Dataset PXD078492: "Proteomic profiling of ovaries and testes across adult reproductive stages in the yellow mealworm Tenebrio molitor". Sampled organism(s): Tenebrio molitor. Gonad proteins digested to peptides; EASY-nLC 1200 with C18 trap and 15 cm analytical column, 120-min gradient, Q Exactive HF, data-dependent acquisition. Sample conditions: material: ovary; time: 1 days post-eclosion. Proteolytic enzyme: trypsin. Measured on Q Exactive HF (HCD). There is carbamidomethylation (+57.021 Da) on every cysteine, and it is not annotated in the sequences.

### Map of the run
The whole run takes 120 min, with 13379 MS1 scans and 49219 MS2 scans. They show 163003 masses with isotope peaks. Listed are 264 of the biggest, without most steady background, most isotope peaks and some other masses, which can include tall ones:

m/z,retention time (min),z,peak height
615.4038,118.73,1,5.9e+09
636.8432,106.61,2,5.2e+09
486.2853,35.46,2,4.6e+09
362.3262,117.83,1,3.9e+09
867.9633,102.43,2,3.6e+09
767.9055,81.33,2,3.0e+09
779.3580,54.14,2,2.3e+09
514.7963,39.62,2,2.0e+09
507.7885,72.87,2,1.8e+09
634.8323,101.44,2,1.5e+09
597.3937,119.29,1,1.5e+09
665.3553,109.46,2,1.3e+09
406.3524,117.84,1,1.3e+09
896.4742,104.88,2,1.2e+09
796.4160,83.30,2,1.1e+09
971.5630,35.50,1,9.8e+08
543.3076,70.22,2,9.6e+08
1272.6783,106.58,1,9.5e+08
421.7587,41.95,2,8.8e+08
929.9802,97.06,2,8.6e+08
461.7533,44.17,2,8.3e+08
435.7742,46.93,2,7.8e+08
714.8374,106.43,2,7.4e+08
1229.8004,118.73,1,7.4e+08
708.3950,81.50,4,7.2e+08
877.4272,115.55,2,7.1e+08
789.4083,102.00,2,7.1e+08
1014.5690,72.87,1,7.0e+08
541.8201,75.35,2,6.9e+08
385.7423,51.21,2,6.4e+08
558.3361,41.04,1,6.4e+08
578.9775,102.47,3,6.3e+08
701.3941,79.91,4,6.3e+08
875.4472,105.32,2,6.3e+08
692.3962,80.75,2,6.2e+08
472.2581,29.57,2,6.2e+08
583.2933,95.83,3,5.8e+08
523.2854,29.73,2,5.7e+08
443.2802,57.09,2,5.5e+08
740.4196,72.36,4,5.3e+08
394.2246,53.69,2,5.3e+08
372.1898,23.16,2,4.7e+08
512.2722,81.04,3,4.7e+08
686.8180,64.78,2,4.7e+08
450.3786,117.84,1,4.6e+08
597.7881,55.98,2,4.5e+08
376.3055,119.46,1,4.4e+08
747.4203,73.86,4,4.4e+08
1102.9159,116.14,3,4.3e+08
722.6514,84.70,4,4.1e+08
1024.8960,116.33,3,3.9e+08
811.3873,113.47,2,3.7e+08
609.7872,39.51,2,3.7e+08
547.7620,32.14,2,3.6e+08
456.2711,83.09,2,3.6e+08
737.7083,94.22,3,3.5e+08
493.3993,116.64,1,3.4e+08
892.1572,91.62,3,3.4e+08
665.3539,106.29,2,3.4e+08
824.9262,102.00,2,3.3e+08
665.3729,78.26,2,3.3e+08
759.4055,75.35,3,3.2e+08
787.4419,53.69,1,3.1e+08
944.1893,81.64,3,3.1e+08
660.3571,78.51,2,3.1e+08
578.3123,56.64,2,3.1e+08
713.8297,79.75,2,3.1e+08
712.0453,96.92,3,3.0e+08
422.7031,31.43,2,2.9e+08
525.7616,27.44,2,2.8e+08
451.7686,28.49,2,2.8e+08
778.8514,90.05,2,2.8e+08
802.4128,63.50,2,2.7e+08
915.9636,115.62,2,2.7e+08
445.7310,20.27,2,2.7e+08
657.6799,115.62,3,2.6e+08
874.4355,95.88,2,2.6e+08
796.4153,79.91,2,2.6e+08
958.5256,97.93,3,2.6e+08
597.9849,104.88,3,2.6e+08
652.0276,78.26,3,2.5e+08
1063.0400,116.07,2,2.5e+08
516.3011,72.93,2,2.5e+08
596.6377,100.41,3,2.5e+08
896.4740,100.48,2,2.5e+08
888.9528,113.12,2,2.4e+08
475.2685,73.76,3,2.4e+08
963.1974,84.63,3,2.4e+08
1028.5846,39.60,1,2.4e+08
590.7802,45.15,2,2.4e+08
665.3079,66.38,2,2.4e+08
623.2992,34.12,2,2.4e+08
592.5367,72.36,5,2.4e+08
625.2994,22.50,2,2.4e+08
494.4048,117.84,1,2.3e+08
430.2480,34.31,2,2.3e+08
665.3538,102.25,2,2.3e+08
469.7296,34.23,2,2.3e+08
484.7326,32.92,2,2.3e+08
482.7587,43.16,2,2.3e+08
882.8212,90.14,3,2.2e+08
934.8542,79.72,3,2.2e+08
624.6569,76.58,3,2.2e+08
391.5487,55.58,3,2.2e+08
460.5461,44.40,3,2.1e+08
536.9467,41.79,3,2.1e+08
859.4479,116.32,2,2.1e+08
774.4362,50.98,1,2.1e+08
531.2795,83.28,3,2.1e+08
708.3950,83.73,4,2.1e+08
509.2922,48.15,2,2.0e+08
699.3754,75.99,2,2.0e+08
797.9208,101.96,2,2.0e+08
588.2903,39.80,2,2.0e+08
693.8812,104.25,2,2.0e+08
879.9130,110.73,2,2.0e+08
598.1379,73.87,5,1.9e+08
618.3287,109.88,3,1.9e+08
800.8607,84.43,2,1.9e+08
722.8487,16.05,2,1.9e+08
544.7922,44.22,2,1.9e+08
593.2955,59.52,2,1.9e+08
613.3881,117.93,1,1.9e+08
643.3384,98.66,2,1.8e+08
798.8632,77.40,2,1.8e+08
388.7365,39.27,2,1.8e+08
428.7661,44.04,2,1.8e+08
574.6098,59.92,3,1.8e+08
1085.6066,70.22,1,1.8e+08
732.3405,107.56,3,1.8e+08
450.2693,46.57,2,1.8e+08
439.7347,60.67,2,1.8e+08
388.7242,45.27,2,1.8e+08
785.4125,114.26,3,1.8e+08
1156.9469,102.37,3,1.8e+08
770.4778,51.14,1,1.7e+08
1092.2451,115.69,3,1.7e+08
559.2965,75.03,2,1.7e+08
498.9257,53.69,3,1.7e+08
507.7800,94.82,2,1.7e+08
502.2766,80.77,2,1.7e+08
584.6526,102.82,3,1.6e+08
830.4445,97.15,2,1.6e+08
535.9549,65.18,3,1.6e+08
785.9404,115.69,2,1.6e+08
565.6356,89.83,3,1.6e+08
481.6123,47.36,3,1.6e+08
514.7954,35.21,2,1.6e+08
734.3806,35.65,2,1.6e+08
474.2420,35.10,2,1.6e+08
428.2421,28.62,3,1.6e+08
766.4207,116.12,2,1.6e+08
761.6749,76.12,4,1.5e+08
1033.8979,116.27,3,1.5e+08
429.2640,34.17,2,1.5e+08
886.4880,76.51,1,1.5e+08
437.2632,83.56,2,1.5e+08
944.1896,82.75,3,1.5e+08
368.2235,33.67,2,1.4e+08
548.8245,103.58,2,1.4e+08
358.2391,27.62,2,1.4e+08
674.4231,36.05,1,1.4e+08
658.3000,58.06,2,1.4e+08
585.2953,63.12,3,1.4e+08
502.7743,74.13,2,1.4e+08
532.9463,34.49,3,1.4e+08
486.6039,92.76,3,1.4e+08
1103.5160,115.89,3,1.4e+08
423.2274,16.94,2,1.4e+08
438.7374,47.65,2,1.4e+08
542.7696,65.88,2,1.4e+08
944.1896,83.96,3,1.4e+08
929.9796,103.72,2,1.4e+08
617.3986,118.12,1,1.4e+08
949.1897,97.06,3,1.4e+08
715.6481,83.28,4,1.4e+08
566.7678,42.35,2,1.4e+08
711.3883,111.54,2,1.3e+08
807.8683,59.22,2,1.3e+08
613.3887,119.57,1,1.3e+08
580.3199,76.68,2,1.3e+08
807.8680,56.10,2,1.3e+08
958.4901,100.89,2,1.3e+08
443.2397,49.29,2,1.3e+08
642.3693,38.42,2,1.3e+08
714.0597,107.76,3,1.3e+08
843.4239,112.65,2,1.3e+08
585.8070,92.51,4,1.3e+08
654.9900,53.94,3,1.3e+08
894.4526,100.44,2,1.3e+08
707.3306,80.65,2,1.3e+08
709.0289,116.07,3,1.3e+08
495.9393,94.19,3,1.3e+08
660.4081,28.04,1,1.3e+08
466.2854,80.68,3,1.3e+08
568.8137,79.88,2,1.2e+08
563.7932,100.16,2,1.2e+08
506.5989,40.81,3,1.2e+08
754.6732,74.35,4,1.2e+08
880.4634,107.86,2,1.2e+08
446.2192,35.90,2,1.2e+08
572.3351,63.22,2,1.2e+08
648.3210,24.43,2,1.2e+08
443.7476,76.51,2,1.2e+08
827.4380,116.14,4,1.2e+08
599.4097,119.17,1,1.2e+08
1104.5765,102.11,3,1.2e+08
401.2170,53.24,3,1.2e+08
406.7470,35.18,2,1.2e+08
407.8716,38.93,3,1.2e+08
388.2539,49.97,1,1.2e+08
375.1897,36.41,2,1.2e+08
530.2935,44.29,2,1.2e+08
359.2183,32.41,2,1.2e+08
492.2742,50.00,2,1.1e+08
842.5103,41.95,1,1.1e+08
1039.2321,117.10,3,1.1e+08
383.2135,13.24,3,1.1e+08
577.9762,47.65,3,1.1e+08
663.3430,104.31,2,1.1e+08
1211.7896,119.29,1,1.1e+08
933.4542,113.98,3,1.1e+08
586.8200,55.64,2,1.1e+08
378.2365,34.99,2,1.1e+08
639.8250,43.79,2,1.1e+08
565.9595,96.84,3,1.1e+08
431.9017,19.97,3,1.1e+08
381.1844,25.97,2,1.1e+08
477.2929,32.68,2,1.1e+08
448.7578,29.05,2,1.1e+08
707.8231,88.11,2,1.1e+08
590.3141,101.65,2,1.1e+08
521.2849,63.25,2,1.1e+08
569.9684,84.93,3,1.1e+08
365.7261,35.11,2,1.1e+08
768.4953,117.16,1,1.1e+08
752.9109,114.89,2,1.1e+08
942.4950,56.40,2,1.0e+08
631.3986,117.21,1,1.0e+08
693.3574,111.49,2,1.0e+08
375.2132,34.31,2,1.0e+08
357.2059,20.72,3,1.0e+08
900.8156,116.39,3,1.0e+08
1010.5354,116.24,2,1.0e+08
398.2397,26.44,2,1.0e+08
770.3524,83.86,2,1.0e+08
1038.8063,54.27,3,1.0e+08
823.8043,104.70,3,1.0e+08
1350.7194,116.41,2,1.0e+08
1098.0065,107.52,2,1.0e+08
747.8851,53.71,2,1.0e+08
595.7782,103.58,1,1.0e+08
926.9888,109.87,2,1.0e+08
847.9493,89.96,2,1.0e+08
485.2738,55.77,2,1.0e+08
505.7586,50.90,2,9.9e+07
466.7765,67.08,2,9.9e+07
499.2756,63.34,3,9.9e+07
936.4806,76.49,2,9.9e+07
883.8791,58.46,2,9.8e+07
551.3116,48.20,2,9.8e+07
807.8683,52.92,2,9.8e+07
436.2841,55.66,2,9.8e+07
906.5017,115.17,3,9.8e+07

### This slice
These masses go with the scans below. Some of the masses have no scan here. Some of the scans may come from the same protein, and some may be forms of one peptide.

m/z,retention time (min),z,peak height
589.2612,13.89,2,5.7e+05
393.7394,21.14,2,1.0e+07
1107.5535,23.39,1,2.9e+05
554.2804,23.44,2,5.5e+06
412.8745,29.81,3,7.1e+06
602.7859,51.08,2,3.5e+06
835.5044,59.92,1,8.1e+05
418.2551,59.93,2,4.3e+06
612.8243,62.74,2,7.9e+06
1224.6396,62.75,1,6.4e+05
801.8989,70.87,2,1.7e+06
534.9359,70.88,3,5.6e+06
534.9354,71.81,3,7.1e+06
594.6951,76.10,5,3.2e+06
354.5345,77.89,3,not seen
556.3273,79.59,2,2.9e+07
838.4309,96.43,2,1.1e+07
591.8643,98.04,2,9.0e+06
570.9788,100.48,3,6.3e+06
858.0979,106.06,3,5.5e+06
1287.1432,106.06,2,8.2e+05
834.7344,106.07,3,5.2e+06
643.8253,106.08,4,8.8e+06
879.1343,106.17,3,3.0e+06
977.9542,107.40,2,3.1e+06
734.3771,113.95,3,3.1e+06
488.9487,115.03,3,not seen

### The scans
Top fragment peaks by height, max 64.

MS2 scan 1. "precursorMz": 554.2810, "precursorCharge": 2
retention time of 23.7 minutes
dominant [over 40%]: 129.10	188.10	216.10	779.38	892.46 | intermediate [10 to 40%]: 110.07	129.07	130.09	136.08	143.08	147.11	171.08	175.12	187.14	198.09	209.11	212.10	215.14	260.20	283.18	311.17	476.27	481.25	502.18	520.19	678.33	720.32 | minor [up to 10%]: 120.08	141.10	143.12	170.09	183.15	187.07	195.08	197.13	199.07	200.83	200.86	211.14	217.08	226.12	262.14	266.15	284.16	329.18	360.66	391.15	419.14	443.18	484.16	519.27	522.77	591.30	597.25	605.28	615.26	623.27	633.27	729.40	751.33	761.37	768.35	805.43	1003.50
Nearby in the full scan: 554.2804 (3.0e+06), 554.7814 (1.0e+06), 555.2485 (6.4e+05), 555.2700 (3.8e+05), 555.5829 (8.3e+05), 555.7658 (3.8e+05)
Ion assignments: y_1 at 147.11, y_2 at 260.20, y_4 at 476.27, y_5 at 591.30, y_6 at 678.33, y_7 at 779.38, y_8 at 892.46, b_2 at 216.10, b_3 at 329.18, y_1-H2O at 129.10, y_1-NH3 at 130.09, y_7-H2O at 761.37, b_2-H2O at 198.09, b_2-NH3 at 199.07, b_3-H2O at 311.17, b_6-NH3 at 615.26, a_2 at 188.10, internal TI-CO at 187.14, internal TI-H2O at 197.13, internal TI at 215.14, internal SE at 217.08, internal TSDS at 391.15, internal SDSE at 419.14
Suggested sequence: NTITSDSEIK (99%)
From: Serine hydroxymethyltransferase (GEV33_010343, A0A8J6HE58)

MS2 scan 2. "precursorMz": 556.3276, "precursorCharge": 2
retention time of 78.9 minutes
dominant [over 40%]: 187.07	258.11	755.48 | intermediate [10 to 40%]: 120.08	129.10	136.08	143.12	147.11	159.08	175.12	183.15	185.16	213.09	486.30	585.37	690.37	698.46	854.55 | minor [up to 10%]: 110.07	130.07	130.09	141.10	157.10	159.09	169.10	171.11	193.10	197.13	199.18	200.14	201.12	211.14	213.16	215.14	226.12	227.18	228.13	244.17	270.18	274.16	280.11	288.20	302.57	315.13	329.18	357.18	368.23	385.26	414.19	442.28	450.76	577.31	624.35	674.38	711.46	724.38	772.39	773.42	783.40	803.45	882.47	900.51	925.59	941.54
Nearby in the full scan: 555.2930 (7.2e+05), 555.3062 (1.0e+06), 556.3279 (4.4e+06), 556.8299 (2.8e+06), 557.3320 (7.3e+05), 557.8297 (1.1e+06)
Ion assignments: y_1 at 175.12, y_2 at 288.20, y_3 at 385.26, y_4 at 486.30, y_5 at 585.37, y_6 at 698.46, y_7 at 755.48, y_8 at 854.55, y_9 at 925.59, b_2 at 187.07, b_3 at 258.11, b_4 at 357.18, b_5 at 414.19, y_3-NH3 at 368.23, a_2 at 159.08, a_4 at 329.18, internal VG-CO at 129.10, internal AV-CO at 143.12, internal VG at 157.10, internal AV at 171.11, internal PL-CO at 183.15, internal LV-CO at 185.16, internal VT at 201.12, internal PL at 211.14, internal LV at 213.16, internal AVG at 228.13, internal VGL at 270.18
Suggested sequence: DAAVGLVTPLR (99%)
From: Uncharacterized protein (GEV33_007187, A0A8J6LBC1)

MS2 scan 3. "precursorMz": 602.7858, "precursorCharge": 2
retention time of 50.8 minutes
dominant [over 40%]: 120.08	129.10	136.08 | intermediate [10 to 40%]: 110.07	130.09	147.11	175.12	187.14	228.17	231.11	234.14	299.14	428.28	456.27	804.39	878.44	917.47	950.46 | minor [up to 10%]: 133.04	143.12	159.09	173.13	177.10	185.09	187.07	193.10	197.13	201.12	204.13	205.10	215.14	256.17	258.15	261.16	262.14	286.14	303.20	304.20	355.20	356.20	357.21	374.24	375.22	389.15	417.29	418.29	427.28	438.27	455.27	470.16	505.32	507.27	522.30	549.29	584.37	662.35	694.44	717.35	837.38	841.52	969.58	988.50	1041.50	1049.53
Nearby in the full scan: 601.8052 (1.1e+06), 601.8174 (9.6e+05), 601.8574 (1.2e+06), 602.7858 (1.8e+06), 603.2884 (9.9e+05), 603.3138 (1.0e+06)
Ion assignments: y_1 at 147.11, y_2 at 262.14, y_3 at 375.22, y_4 at 522.30, y_8 at 878.44, y_9 at 1041.50, y_1-H2O at 129.10, y_1-NH3 at 130.09, y_7-NH3 at 804.39, a_2 at 299.14, F immonium at 120.08, Y immonium at 136.08
Suggested sequence: YYGGNQFIDK (99%)
From: Serine hydroxymethyltransferase (GEV33_010343, A0A8J6HE58)

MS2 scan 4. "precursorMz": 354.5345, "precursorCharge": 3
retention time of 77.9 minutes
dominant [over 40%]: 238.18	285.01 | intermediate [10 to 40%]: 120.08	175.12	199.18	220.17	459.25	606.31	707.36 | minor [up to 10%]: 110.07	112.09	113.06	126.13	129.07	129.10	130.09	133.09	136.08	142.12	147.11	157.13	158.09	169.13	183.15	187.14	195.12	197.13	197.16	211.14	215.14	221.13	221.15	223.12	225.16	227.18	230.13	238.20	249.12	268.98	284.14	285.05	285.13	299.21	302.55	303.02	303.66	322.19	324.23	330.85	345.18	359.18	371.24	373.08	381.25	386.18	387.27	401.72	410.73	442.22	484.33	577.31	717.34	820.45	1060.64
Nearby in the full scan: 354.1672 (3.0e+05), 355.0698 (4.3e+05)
Ion assignments: y_1 at 175.12, y_2 at 322.19, y_3 at 459.25, y_3++ at 230.13, y_4 at 606.31, y_4++ at 303.66, y_5 at 707.36, y_6 at 820.45, y_6++ at 410.73, b_2 at 129.07, y_1-NH3 at 158.09, y_3-NH3 at 442.22, y_5-H2O++ at 345.18, y_6-H2O++ at 401.72, internal TFH at 386.18, H immonium at 110.07, R-NH3 immonium at 112.09, F immonium at 120.08
Suggested sequence: GALLTFHFR (99%)
From: Uncharacterized protein (GEV33_007187, A0A8J6LBC1)

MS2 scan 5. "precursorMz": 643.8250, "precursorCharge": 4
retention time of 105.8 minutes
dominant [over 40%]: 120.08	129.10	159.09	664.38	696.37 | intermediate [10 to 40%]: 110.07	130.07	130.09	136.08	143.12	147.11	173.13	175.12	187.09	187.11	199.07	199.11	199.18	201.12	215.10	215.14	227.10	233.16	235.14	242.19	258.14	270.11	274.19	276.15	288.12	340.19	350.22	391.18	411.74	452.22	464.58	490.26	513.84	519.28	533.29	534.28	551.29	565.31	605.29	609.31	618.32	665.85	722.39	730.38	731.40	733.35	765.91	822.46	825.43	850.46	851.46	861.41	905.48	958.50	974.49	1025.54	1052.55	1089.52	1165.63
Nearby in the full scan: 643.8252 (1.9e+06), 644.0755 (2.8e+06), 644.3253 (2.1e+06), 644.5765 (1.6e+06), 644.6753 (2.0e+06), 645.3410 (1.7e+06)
Ion assignments: y_1 at 147.11, y_2 at 276.15, y_3 at 391.18, y_4 at 519.28, y_7 at 905.48, y_8 at 1052.55, y_9 at 1165.63, y_11++ at 696.37, y_11+++ at 464.58, b_3 at 350.22, b_5 at 551.29, b_6 at 664.38, b_7 at 850.46, b_8++ at 490.26, y_1-H2O at 129.10, y_1-NH3 at 130.09, y_2-H2O at 258.14, y_3-H2O++ at 187.09, b_5-H2O at 533.29, internal PE-CO at 199.11, internal PE at 227.10, internal IK at 242.19, internal PEL at 340.19, internal LFCL at 534.28, H immonium at 110.07, F immonium at 120.08, W immonium at 159.09
Suggested sequence: VIHSNLWESDPELFCLIKDEK (99%)
From: Serine hydroxymethyltransferase (GEV33_010343, A0A8J6HE58)

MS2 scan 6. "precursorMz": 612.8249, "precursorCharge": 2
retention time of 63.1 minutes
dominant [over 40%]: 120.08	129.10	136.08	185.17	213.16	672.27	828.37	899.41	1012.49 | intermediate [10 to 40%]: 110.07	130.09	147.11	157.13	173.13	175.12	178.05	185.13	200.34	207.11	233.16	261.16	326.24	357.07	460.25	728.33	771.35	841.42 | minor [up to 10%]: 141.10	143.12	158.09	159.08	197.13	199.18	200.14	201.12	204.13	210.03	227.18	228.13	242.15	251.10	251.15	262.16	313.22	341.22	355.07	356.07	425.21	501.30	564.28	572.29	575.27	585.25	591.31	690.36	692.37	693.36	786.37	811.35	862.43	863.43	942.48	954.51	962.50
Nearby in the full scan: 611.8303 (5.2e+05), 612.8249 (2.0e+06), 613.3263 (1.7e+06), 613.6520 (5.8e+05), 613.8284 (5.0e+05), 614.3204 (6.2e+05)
Ion assignments: y_1 at 175.12, y_3 at 425.21, y_4 at 585.25, y_6 at 771.35, y_7 at 828.37, y_8 at 899.41, y_9 at 1012.49, b_2 at 213.16, b_3 at 326.24, y_1-NH3 at 158.09, a_2 at 185.17, internal IA-CO at 157.13, internal IA at 185.13, internal II-CO at 199.18, internal II at 227.18, internal AGV at 228.13, internal IAG at 242.15, internal YS at 251.10, internal IAGV at 341.22, Y immonium at 136.08
Suggested sequence: VIIAGVSCYSR (99%)
From: Serine hydroxymethyltransferase (GEV33_010343, A0A8J6HE58)

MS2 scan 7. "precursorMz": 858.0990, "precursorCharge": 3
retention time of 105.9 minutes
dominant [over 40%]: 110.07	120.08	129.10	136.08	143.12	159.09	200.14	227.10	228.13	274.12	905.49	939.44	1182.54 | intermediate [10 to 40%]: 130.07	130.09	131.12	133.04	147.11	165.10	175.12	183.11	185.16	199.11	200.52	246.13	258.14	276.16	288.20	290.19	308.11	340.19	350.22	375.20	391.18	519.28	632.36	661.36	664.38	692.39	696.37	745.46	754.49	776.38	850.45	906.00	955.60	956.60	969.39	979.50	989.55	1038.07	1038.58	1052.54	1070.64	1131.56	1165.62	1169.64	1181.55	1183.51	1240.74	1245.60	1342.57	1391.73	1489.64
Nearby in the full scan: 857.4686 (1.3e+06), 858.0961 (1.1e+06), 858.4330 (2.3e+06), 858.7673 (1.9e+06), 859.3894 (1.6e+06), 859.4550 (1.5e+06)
Same neutral mass as scan 5, at another charge and at about the same time. The peaks in common include that scan's y_1, y_2, y_3, y_4, y_7, y_8, y_9 and y_11++.
Ion assignments: y_1 at 147.11, y_2 at 276.16, y_3 at 391.18, y_4 at 519.28, y_5 at 632.36, y_6 at 745.46, y_7 at 905.49, y_8 at 1052.54, y_9 at 1165.62, y_11 at 1391.73, y_11++ at 696.37, b_3 at 350.22, b_6 at 664.38, b_7 at 850.45, b_8 at 979.50, b_10 at 1181.55, y_1-H2O at 129.10, y_1-NH3 at 130.09, y_2-H2O at 258.14, a_2 at 185.16, internal PEL at 340.19, H immonium at 110.07, F immonium at 120.08, C(cam) immonium at 133.04, W immonium at 159.09
Suggested sequence: VIHSNLWESDPELFCLIKDEK (99%)
From: Serine hydroxymethyltransferase (GEV33_010343, A0A8J6HE58)
Another precursor seems to contribute: NLFCGWYDANLSEK, charge 2, m/z 858.89; its peaks: b_2 at 228.13, b_3 at 375.20, y_7 at 776.38, y_8 at 939.44, y_10 at 1182.54, y_11 at 1342.57, y_12 at 1489.64

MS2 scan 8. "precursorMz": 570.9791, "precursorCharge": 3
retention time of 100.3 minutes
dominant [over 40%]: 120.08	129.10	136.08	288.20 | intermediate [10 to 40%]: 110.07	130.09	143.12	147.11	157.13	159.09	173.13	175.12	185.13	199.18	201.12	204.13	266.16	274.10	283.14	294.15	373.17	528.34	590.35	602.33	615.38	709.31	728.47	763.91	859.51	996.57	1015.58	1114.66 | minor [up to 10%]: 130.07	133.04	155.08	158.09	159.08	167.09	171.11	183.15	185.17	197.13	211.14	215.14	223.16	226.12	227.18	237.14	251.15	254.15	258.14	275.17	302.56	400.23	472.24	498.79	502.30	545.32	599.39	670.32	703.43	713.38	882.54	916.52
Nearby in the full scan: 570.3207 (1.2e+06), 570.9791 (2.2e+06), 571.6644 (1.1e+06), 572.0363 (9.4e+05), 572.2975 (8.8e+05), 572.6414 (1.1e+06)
Ion assignments: y_1 at 175.12, y_2 at 288.20, y_4 at 502.30, y_5 at 615.38, y_6 at 728.47, y_7 at 859.51, y_8 at 996.57, y_8++ at 498.79, y_13++ at 713.38, y_14++ at 763.91, b_2 at 185.13, y_1-NH3 at 158.09, a_2 at 157.13, internal GTD at 274.10, internal GTDV at 373.17, H immonium at 110.07
Suggested sequence: IATGGTDVHMLLVDLR (99%)
From: Serine hydroxymethyltransferase (GEV33_010343, A0A8J6HE58)

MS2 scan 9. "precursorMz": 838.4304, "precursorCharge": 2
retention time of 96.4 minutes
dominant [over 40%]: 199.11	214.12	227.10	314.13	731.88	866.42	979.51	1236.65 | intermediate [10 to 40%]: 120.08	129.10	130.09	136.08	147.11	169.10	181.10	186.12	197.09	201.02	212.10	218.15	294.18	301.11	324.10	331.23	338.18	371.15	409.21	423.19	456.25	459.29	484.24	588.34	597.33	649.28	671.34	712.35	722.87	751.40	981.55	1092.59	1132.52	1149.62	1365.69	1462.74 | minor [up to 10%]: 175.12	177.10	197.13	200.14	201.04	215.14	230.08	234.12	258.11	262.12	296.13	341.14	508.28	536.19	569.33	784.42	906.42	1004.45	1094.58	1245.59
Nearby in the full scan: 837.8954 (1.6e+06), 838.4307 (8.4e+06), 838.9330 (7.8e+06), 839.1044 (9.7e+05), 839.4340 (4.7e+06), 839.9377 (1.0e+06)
Ion assignments: y_1 at 147.11, y_2 at 218.15, y_3 at 331.23, y_4 at 459.29, y_5 at 588.34, y_6 at 751.40, y_7 at 866.42, y_8 at 979.51, y_9 at 1092.59, y_10 at 1149.62, y_11 at 1236.65, y_12 at 1365.69, y_13 at 1462.74, y_13++ at 731.88, b_2 at 214.12, y_1-H2O at 129.10, y_1-NH3 at 130.09, y_2-H2O at 200.14, y_13-H2O++ at 722.87, b_2-NH3 at 197.09, b_4-NH3 at 423.19, a_2 at 186.12, internal PE-CO at 199.11, internal NP at 212.10, internal PE at 227.10, internal EQ at 258.11, internal PES-H2O at 296.13, internal PES at 314.13, internal NPE at 341.14, internal PESG at 371.15, internal PESGL at 484.24, internal PESGLI at 597.33, Y immonium at 136.08
Suggested sequence: VNPESGLIDYEQLAK (99%)
From: Serine hydroxymethyltransferase (GEV33_010343, A0A8J6HE58)

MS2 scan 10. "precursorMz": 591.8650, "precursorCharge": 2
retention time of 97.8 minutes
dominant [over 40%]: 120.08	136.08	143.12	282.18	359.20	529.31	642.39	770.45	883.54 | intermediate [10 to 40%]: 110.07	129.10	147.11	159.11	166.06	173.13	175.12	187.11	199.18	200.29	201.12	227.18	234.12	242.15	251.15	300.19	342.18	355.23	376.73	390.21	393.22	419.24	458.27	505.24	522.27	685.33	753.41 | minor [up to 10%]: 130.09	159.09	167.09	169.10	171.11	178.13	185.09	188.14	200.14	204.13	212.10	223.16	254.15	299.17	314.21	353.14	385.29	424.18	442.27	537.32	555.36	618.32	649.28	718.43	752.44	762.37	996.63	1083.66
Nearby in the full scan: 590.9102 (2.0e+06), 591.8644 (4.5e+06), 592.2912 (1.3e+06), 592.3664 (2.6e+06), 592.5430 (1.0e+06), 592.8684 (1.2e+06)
Ion assignments: y_1 at 175.12, y_3 at 359.20, y_4 at 458.27, y_5 at 529.31, y_6 at 642.39, y_7 at 770.45, y_8 at 883.54, y_9 at 996.63, y_10 at 1083.66, b_2 at 187.11, b_3 at 300.19, y_3-NH3 at 342.18, y_7-H2O at 752.44, y_7-H2O++ at 376.73, b_2-H2O at 169.10, b_3-H2O at 282.18, a_2 at 159.11, internal AV-CO at 143.12, internal AV at 171.11, internal SL-CO at 173.13, internal PS at 185.09, internal LL-CO at 199.18, internal SL at 201.12, internal LL at 227.18, internal LQ at 242.15, internal SLL at 314.21, internal LLQ at 355.23, internal SLLQ at 442.27
Suggested sequence: VSLLQIAVPSR (99%)
From: Uncharacterized protein (GEV33_007187, A0A8J6LBC1)

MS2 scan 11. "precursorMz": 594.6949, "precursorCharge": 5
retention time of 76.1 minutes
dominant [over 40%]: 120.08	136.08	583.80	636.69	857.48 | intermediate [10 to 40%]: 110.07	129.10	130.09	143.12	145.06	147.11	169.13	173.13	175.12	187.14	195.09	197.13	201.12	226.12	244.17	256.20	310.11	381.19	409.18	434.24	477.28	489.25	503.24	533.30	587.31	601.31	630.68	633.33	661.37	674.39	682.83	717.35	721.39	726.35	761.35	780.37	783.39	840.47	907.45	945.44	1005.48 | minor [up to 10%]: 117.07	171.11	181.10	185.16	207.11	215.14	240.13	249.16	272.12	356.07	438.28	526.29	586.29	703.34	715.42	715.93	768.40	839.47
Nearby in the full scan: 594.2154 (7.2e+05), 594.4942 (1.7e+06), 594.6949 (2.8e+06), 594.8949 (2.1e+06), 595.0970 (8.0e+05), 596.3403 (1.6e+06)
Ion assignments: no assignments
Suggested sequence: not identified

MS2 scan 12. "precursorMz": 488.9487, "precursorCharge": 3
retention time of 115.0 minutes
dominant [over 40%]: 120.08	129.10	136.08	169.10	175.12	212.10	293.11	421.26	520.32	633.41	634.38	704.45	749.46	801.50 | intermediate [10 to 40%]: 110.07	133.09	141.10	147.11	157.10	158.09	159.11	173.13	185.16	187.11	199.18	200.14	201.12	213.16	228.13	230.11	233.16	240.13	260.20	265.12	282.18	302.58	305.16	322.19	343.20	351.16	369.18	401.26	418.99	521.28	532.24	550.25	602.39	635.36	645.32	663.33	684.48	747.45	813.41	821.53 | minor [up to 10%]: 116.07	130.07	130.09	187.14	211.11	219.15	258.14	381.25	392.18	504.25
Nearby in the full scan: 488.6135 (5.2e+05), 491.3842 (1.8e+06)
Ion assignments: y_1 at 175.12, y_2 at 322.19, y_3 at 421.26, y_4 at 520.32, y_5 at 633.41, y_6 at 704.45, y_7 at 801.50, y_7++ at 401.26, b_2 at 293.11, b_3 at 392.18, b_5 at 550.25, b_6 at 663.33, y_1-NH3 at 158.09, y_2-NH3 at 305.16, b_5-H2O at 532.24, b_6-H2O at 645.32, b_8-H2O at 813.41, a_2 at 265.12, internal VG-CO at 129.10, internal PA-CO at 141.10, internal VG at 157.10, internal PA at 169.10, internal LV-CO at 185.16, internal LV at 213.16, internal VGT-H2O at 240.13, internal VGT at 258.14, internal IPA at 282.18, internal PALV at 381.25, F immonium at 120.08, Y immonium at 136.08
Suggested sequence: YEVGTIPALVVFR with an M+1 precursor (99%)
From: Thioredoxin domain-containing protein (GEV33_009817, A0A8J6HF40)

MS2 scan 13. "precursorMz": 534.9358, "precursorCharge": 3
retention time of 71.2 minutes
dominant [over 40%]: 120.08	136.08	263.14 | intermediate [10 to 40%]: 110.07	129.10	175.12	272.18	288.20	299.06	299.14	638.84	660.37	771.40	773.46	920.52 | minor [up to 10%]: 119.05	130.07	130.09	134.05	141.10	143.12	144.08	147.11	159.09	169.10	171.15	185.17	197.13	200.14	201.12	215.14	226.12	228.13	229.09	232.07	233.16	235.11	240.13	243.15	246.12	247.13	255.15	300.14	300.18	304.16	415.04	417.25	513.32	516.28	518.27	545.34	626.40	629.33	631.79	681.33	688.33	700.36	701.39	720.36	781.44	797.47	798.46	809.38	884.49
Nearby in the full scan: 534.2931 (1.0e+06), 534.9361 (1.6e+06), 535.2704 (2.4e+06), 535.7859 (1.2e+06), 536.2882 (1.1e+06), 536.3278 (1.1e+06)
Against scan 3, the neutral mass is about 398.23 Da heavier. Shifted by that mass: that scan's y_1 to 545.34 (y_4 here), y_2 to 660.37 (y_5 here), y_3 to 773.46 (y_6 here), y_4 to 920.52 (y_7 here).
Ion assignments: y_1 at 175.12, y_2 at 304.16, y_3 at 417.25, y_4 at 545.34, y_5 at 660.37, y_6 at 773.46, y_7 at 920.52, y_11++ at 638.84, y_12++ at 720.36, y_8-NH3++ at 516.28, a_2 at 299.14, internal GGN at 229.09, F immonium at 120.08, Y immonium at 136.08
Suggested sequence: YYGGNQFIDKIER (99%)
From: Serine hydroxymethyltransferase (GEV33_010343, A0A8J6HE58)
Another precursor seems to contribute: WLAAPEDIR, charge 2, m/z 535.79; its peaks: y_2 at 288.20, y_5 at 629.33, y_6 at 700.36, y_7 at 771.40, y_8 at 884.49

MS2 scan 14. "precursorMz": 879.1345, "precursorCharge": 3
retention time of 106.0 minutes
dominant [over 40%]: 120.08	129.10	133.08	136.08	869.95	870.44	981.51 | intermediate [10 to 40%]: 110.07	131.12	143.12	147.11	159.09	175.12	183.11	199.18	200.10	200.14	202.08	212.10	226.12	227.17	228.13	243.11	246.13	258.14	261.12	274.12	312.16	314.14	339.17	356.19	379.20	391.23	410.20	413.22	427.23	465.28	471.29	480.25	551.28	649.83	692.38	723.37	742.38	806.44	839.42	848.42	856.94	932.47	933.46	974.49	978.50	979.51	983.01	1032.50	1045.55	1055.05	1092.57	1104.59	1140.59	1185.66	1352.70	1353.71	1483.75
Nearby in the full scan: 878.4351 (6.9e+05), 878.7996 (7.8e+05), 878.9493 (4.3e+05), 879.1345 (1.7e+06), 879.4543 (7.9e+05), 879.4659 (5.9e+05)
Ion assignments: y_1 at 147.11, y_3 at 379.20, y_4 at 480.25, y_5 at 551.28, y_8 at 806.44, y_20++ at 981.51, y_21++ at 1055.05, b_2 at 228.13, b_3 at 356.19, b_4 at 427.23, y_1-H2O at 129.10, y_2-NH3 at 261.12, y_17-NH3++ at 839.42, b_3-NH3 at 339.17, b_4-NH3 at 410.20, a_2 at 200.14, internal GGP at 212.10, internal QGG at 243.11, internal NQA at 314.14, internal NQAV at 413.22, H immonium at 110.07, F immonium at 120.08
Suggested sequence: INQAVFPGLQGGPHNNAIAAIATTMK with an M+1 precursor (90%)
From: Serine hydroxymethyltransferase (GEV33_010343, A0A8J6HE58)

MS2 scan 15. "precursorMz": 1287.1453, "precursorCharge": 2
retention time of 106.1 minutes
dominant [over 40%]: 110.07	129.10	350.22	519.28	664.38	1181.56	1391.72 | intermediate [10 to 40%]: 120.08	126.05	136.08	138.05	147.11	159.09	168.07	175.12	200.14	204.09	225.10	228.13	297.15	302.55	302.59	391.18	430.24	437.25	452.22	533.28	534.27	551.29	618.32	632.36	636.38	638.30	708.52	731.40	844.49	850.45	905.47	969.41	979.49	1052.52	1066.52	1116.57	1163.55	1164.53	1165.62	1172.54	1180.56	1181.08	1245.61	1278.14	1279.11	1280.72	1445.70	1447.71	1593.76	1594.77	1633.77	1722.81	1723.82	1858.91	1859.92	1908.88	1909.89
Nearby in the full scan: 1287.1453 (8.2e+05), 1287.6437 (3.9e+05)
Ion assignments: y_1 at 147.11, y_3 at 391.18, y_4 at 519.28, y_5 at 632.36, y_7 at 905.47, y_8 at 1052.52, y_9 at 1165.62, y_11 at 1391.72, y_13 at 1593.76, y_14 at 1722.81, y_15 at 1908.88, y_19++ at 1180.56, b_3 at 350.22, b_4 at 437.25, b_5 at 551.29, b_6 at 664.38, b_7 at 850.45, b_8 at 979.49, b_9 at 1066.52, b_10 at 1181.56, y_1-H2O at 129.10, b_5-H2O at 533.28, b_5-NH3 at 534.27, b_10-H2O at 1163.55, b_10-NH3 at 1164.53, precursor-NH3++ at 1278.14, internal NL-CO at 200.14, internal HS at 225.10, internal NL at 228.13, internal IHSN at 452.22, H immonium at 110.07, F immonium at 120.08, W immonium at 159.09, y_13 isotope at 1594.77, y_14 isotope at 1723.82, y_15 isotope at 1909.89
Suggested sequence: VIHSNLWESDPELFCLIKDEK with an M+1 precursor (99%)
From: Serine hydroxymethyltransferase (GEV33_010343, A0A8J6HE58)

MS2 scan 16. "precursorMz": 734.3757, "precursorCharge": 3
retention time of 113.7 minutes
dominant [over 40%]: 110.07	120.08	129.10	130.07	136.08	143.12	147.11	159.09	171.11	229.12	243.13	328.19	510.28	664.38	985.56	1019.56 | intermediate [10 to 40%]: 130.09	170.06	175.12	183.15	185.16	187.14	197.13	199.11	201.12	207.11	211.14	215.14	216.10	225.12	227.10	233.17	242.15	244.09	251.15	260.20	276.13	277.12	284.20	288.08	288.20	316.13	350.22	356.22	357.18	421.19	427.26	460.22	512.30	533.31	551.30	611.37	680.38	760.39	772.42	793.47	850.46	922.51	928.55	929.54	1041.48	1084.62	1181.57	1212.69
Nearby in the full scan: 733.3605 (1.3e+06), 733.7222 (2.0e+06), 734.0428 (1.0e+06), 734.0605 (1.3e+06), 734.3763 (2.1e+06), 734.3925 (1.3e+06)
Ion assignments: y_1 at 147.11, y_2 at 260.20, y_3++ at 187.14, y_4 at 533.31, y_5 at 680.38, y_6 at 793.47, y_7 at 922.51, y_8 at 1019.56, y_8++ at 510.28, b_3 at 350.22, b_5 at 551.30, b_6 at 664.38, b_7 at 850.46, b_10 at 1181.57, y_1-H2O at 129.10, y_1-NH3 at 130.09, a_2 at 185.16, internal LFC at 421.19, H immonium at 110.07, F immonium at 120.08, W immonium at 159.09
Suggested sequence: VIHSNLWESDPELFCLIK with an M+1 precursor (99%)
From: Serine hydroxymethyltransferase (GEV33_010343, A0A8J6HE58)

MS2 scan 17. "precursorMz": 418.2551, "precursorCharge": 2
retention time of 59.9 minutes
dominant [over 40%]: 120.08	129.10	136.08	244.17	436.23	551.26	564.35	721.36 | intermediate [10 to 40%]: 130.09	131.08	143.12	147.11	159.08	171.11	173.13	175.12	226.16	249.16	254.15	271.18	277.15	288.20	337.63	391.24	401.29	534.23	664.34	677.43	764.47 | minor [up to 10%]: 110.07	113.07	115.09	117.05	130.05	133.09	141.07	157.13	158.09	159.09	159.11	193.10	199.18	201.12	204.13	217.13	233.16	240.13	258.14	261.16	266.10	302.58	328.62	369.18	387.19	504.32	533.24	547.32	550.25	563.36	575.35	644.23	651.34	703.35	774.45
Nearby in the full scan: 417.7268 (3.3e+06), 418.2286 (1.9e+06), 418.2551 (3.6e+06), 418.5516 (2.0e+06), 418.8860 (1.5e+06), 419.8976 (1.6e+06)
Ion assignments: y_1 at 175.12, y_2 at 288.20, y_3 at 401.29, y_4 at 564.35, y_5 at 677.43, y_6 at 764.47, b_2 at 159.08, y_1-NH3 at 158.09, y_2-NH3 at 271.18, y_4-NH3 at 547.32, b_2-H2O at 141.07, b_3-H2O at 254.15, a_2 at 131.08, a_3 at 244.17, Y immonium at 136.08
Suggested sequence: ASIYILR (98%)
From: Uncharacterized protein (GEV33_007187, A0A8J6LBC1)
Another precursor seems to contribute: KEEYEALFPK, charge 3, m/z 418.55; its peaks: y_1 at 147.11, b_2 at 258.14, b_3 at 387.19, y_3 at 391.24, y_4 at 504.32, b_4 at 550.25, y_5 at 575.35

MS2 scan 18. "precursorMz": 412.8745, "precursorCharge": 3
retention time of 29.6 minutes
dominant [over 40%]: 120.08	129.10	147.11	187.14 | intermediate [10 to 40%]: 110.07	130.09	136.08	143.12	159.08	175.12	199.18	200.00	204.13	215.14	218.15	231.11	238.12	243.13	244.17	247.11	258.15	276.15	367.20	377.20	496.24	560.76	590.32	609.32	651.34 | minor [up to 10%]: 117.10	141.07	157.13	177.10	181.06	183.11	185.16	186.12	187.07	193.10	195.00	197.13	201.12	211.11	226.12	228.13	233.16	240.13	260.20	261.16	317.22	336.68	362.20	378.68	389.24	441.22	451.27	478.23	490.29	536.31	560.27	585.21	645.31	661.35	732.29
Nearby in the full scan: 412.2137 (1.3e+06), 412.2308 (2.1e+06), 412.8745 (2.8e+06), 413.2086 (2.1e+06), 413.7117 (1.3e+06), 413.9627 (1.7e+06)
Ion assignments: y_1 at 147.11, y_2 at 276.15, y_3 at 389.24, y_4 at 536.31, y_5 at 651.34, b_2 at 228.13, y_1-H2O at 129.10, y_1-NH3 at 130.09, y_2-H2O at 258.15, y_8-H2O++ at 496.24, y_9-H2O++ at 560.27, y_9-NH3++ at 560.76, b_2-NH3 at 211.11, F immonium at 120.08
Suggested sequence: VQDDKDFLEK (99%)
From: Thioredoxin domain-containing protein (GEV33_009817, A0A8J6HF40)

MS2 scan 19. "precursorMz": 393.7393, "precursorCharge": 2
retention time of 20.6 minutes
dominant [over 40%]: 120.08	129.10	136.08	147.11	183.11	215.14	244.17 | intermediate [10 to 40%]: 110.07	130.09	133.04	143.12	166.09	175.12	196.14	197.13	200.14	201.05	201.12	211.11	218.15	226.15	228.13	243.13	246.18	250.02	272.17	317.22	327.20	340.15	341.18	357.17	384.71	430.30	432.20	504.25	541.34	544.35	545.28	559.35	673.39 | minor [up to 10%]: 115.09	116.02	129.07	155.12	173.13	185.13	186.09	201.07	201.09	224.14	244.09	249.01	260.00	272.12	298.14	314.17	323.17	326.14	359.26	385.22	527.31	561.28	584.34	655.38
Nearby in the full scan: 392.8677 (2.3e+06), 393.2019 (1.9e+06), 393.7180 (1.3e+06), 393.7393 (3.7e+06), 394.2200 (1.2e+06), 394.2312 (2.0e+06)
Ion assignments: y_1 at 147.11, y_2 at 218.15, y_3 at 317.22, y_4 at 430.30, y_5 at 544.35, y_6 at 673.39, b_2 at 243.13, b_3 at 357.17, y_1-H2O at 129.10, y_1-NH3 at 130.09, y_2-H2O at 200.14, y_2-NH3 at 201.12, y_6-H2O at 655.38, b_3-NH3 at 340.15, a_2 at 215.14, internal NIV at 327.20
Suggested sequence: LENIVAK (95%)
From: Thioredoxin domain-containing protein (GEV33_009817, A0A8J6HF40)

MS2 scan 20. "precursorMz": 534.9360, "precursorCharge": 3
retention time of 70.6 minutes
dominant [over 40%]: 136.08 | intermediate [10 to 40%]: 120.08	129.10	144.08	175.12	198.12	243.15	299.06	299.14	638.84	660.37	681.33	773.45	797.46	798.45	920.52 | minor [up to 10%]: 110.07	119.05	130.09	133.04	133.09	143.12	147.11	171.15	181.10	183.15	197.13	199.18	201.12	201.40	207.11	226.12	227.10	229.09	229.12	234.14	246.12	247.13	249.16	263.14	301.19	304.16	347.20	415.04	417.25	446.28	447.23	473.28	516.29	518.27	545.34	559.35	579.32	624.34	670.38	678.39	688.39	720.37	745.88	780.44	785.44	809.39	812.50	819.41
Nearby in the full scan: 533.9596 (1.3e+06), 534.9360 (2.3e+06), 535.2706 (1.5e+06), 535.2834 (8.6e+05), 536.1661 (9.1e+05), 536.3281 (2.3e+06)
The same precursor as scan 13. Shared peaks include scan 13's y_2, y_3, y_4, y_5, y_6, y_7, y_11++ and y_12++.
Ion assignments: y_1 at 175.12, y_2 at 304.16, y_3 at 417.25, y_4 at 545.34, y_5 at 660.37, y_6 at 773.45, y_7 at 920.52, y_11++ at 638.84, y_12++ at 720.37, a_2 at 299.14, internal GGN at 229.09, F immonium at 120.08, Y immonium at 136.08
Suggested sequence: YYGGNQFIDKIER (99%)
From: Serine hydroxymethyltransferase (GEV33_010343, A0A8J6HE58)

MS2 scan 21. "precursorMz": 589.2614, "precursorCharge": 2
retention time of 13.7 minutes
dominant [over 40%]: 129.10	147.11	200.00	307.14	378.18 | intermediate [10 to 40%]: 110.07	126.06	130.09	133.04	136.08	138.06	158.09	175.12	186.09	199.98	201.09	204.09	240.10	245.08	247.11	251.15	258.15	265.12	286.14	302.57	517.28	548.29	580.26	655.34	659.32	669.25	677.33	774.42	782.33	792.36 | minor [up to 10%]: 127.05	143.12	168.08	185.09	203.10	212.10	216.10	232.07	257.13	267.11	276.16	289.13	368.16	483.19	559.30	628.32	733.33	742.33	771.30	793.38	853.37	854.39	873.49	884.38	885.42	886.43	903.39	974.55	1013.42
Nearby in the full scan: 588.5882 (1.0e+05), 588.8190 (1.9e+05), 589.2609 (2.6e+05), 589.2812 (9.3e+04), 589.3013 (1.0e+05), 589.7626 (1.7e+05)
Ion assignments: y_1 at 147.11, y_2 at 307.14, y_3 at 378.18, y_5 at 548.29, y_6 at 677.33, y_7 at 792.36, b_2 at 186.09, b_3 at 257.13, y_1-H2O at 129.10, y_1-NH3 at 130.09, y_2-H2O at 289.13, y_6-H2O at 659.32, y_8-H2O at 903.39, b_2-H2O at 168.08, b_3-NH3 at 240.10, b_4-H2O at 368.16, b_5-H2O at 483.19, b_7-H2O at 669.25, b_8-H2O at 782.33, b_9-H2O at 853.37, a_2 at 158.09, precursor-H2O++ at 580.26, C(cam) immonium at 133.04
Suggested sequence: QGAEDEGIACK (99%)
From: Uncharacterized protein (GEV33_007187, A0A8J6LBC1)

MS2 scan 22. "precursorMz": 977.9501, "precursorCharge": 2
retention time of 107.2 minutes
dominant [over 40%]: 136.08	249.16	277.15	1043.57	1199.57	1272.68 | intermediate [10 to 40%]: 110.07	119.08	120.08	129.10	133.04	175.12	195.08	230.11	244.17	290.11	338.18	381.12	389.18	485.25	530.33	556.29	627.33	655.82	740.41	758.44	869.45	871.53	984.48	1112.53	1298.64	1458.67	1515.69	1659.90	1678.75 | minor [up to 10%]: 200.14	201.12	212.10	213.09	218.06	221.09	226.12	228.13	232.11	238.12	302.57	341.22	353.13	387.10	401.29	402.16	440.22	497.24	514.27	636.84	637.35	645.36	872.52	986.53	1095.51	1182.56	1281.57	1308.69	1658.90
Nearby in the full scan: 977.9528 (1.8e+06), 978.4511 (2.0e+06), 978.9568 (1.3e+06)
Ion assignments: y_1 at 175.12, y_2 at 338.18, y_3 at 485.25, y_4 at 556.29, y_5 at 627.33, y_6 at 740.41, y_7 at 869.45, y_8 at 984.48, y_9 at 1112.53, y_10 at 1199.57, y_11 at 1298.64, y_12 at 1458.67, y_13 at 1515.69, y_14 at 1678.75, b_2 at 277.15, b_3 at 440.22, b_4 at 497.24, y_9-NH3 at 1095.51, a_2 at 249.16, internal GC at 218.06, internal YG at 221.09, internal YGC at 381.12, F immonium at 120.08, C(cam) immonium at 133.04, Y immonium at 136.08
Suggested sequence: YIYGCVSQDELAAFYR (99%)
From: Uncharacterized protein (GEV33_007187, A0A8J6LBC1)

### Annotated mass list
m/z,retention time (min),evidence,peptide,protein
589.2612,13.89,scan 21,QGAEDEGIACK,Uncharacterized protein (A0A8J6LBC1)
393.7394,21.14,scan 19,LENIVAK,Thioredoxin domain-containing protein (A0A8J6HF40)
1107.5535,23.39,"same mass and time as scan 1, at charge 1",NTITSDSEIK,Serine hydroxymethyltransferase (A0A8J6HE58)
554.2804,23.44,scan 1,NTITSDSEIK,Serine hydroxymethyltransferase (A0A8J6HE58)
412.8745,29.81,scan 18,VQDDKDFLEK,Thioredoxin domain-containing protein (A0A8J6HF40)
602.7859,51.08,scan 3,YYGGNQFIDK,Serine hydroxymethyltransferase (A0A8J6HE58)
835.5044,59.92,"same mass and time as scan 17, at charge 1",ASIYILR,Uncharacterized protein (A0A8J6LBC1)
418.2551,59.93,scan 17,ASIYILR,Uncharacterized protein (A0A8J6LBC1)
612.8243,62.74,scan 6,VIIAGVSCYSR,Serine hydroxymethyltransferase (A0A8J6HE58)
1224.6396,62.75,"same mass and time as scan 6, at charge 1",VIIAGVSCYSR,Serine hydroxymethyltransferase (A0A8J6HE58)
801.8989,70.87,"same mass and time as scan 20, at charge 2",YYGGNQFIDKIER,Serine hydroxymethyltransferase (A0A8J6HE58)
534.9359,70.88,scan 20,YYGGNQFIDKIER,Serine hydroxymethyltransferase (A0A8J6HE58)
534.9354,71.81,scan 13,YYGGNQFIDKIER,Serine hydroxymethyltransferase (A0A8J6HE58)
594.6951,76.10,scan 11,unknown,-
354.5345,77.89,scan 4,GALLTFHFR,Uncharacterized protein (A0A8J6LBC1)
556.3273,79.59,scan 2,DAAVGLVTPLR,Uncharacterized protein (A0A8J6LBC1)
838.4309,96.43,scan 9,VNPESGLIDYEQLAK,Serine hydroxymethyltransferase (A0A8J6HE58)
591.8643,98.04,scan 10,VSLLQIAVPSR,Uncharacterized protein (A0A8J6LBC1)
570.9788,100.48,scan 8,IATGGTDVHMLLVDLR,Serine hydroxymethyltransferase (A0A8J6HE58)
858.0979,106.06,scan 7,VIHSNLWESDPELFCLIKDEK,Serine hydroxymethyltransferase (A0A8J6HE58)
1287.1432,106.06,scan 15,VIHSNLWESDPELFCLIKDEK with an M+1 precursor,Serine hydroxymethyltransferase (A0A8J6HE58)
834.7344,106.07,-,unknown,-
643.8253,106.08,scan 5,VIHSNLWESDPELFCLIKDEK,Serine hydroxymethyltransferase (A0A8J6HE58)
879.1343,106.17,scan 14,INQAVFPGLQGGPHNNAIAAIATTMK with an M+1 precursor,Serine hydroxymethyltransferase (A0A8J6HE58)
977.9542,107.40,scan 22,YIYGCVSQDELAAFYR,Uncharacterized protein (A0A8J6LBC1)
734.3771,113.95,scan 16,VIHSNLWESDPELFCLIK with an M+1 precursor,Serine hydroxymethyltransferase (A0A8J6HE58)
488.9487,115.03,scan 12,YEVGTIPALVVFR with an M+1 precursor,Thioredoxin domain-containing protein (A0A8J6HF40)

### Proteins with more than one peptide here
- Scans 1, 3, 5, 6, 7, 8, 9, 13, 14, 15, 16 and 20: 9 peptides of Serine hydroxymethyltransferase (GEV33_010343, A0A8J6HE58). These scans cover residues 28-48, 89-101, 182-196, 205-215, 299-324, 356-371 and 455-464 of its 489 residues.
- Scans 2, 4, 10, 17, 21 and 22: 6 peptides of Uncharacterized protein (GEV33_007187, A0A8J6LBC1). These scans cover residues 660-670, 806-816, 850-876, 1118-1126 and 1171-1177 of its 1430 residues.
- Scans 12, 18 and 19: 3 peptides of Thioredoxin domain-containing protein (GEV33_009817, A0A8J6HF40). These scans cover residues 38-47, 74-80 and 102-114 of its 1066 residues.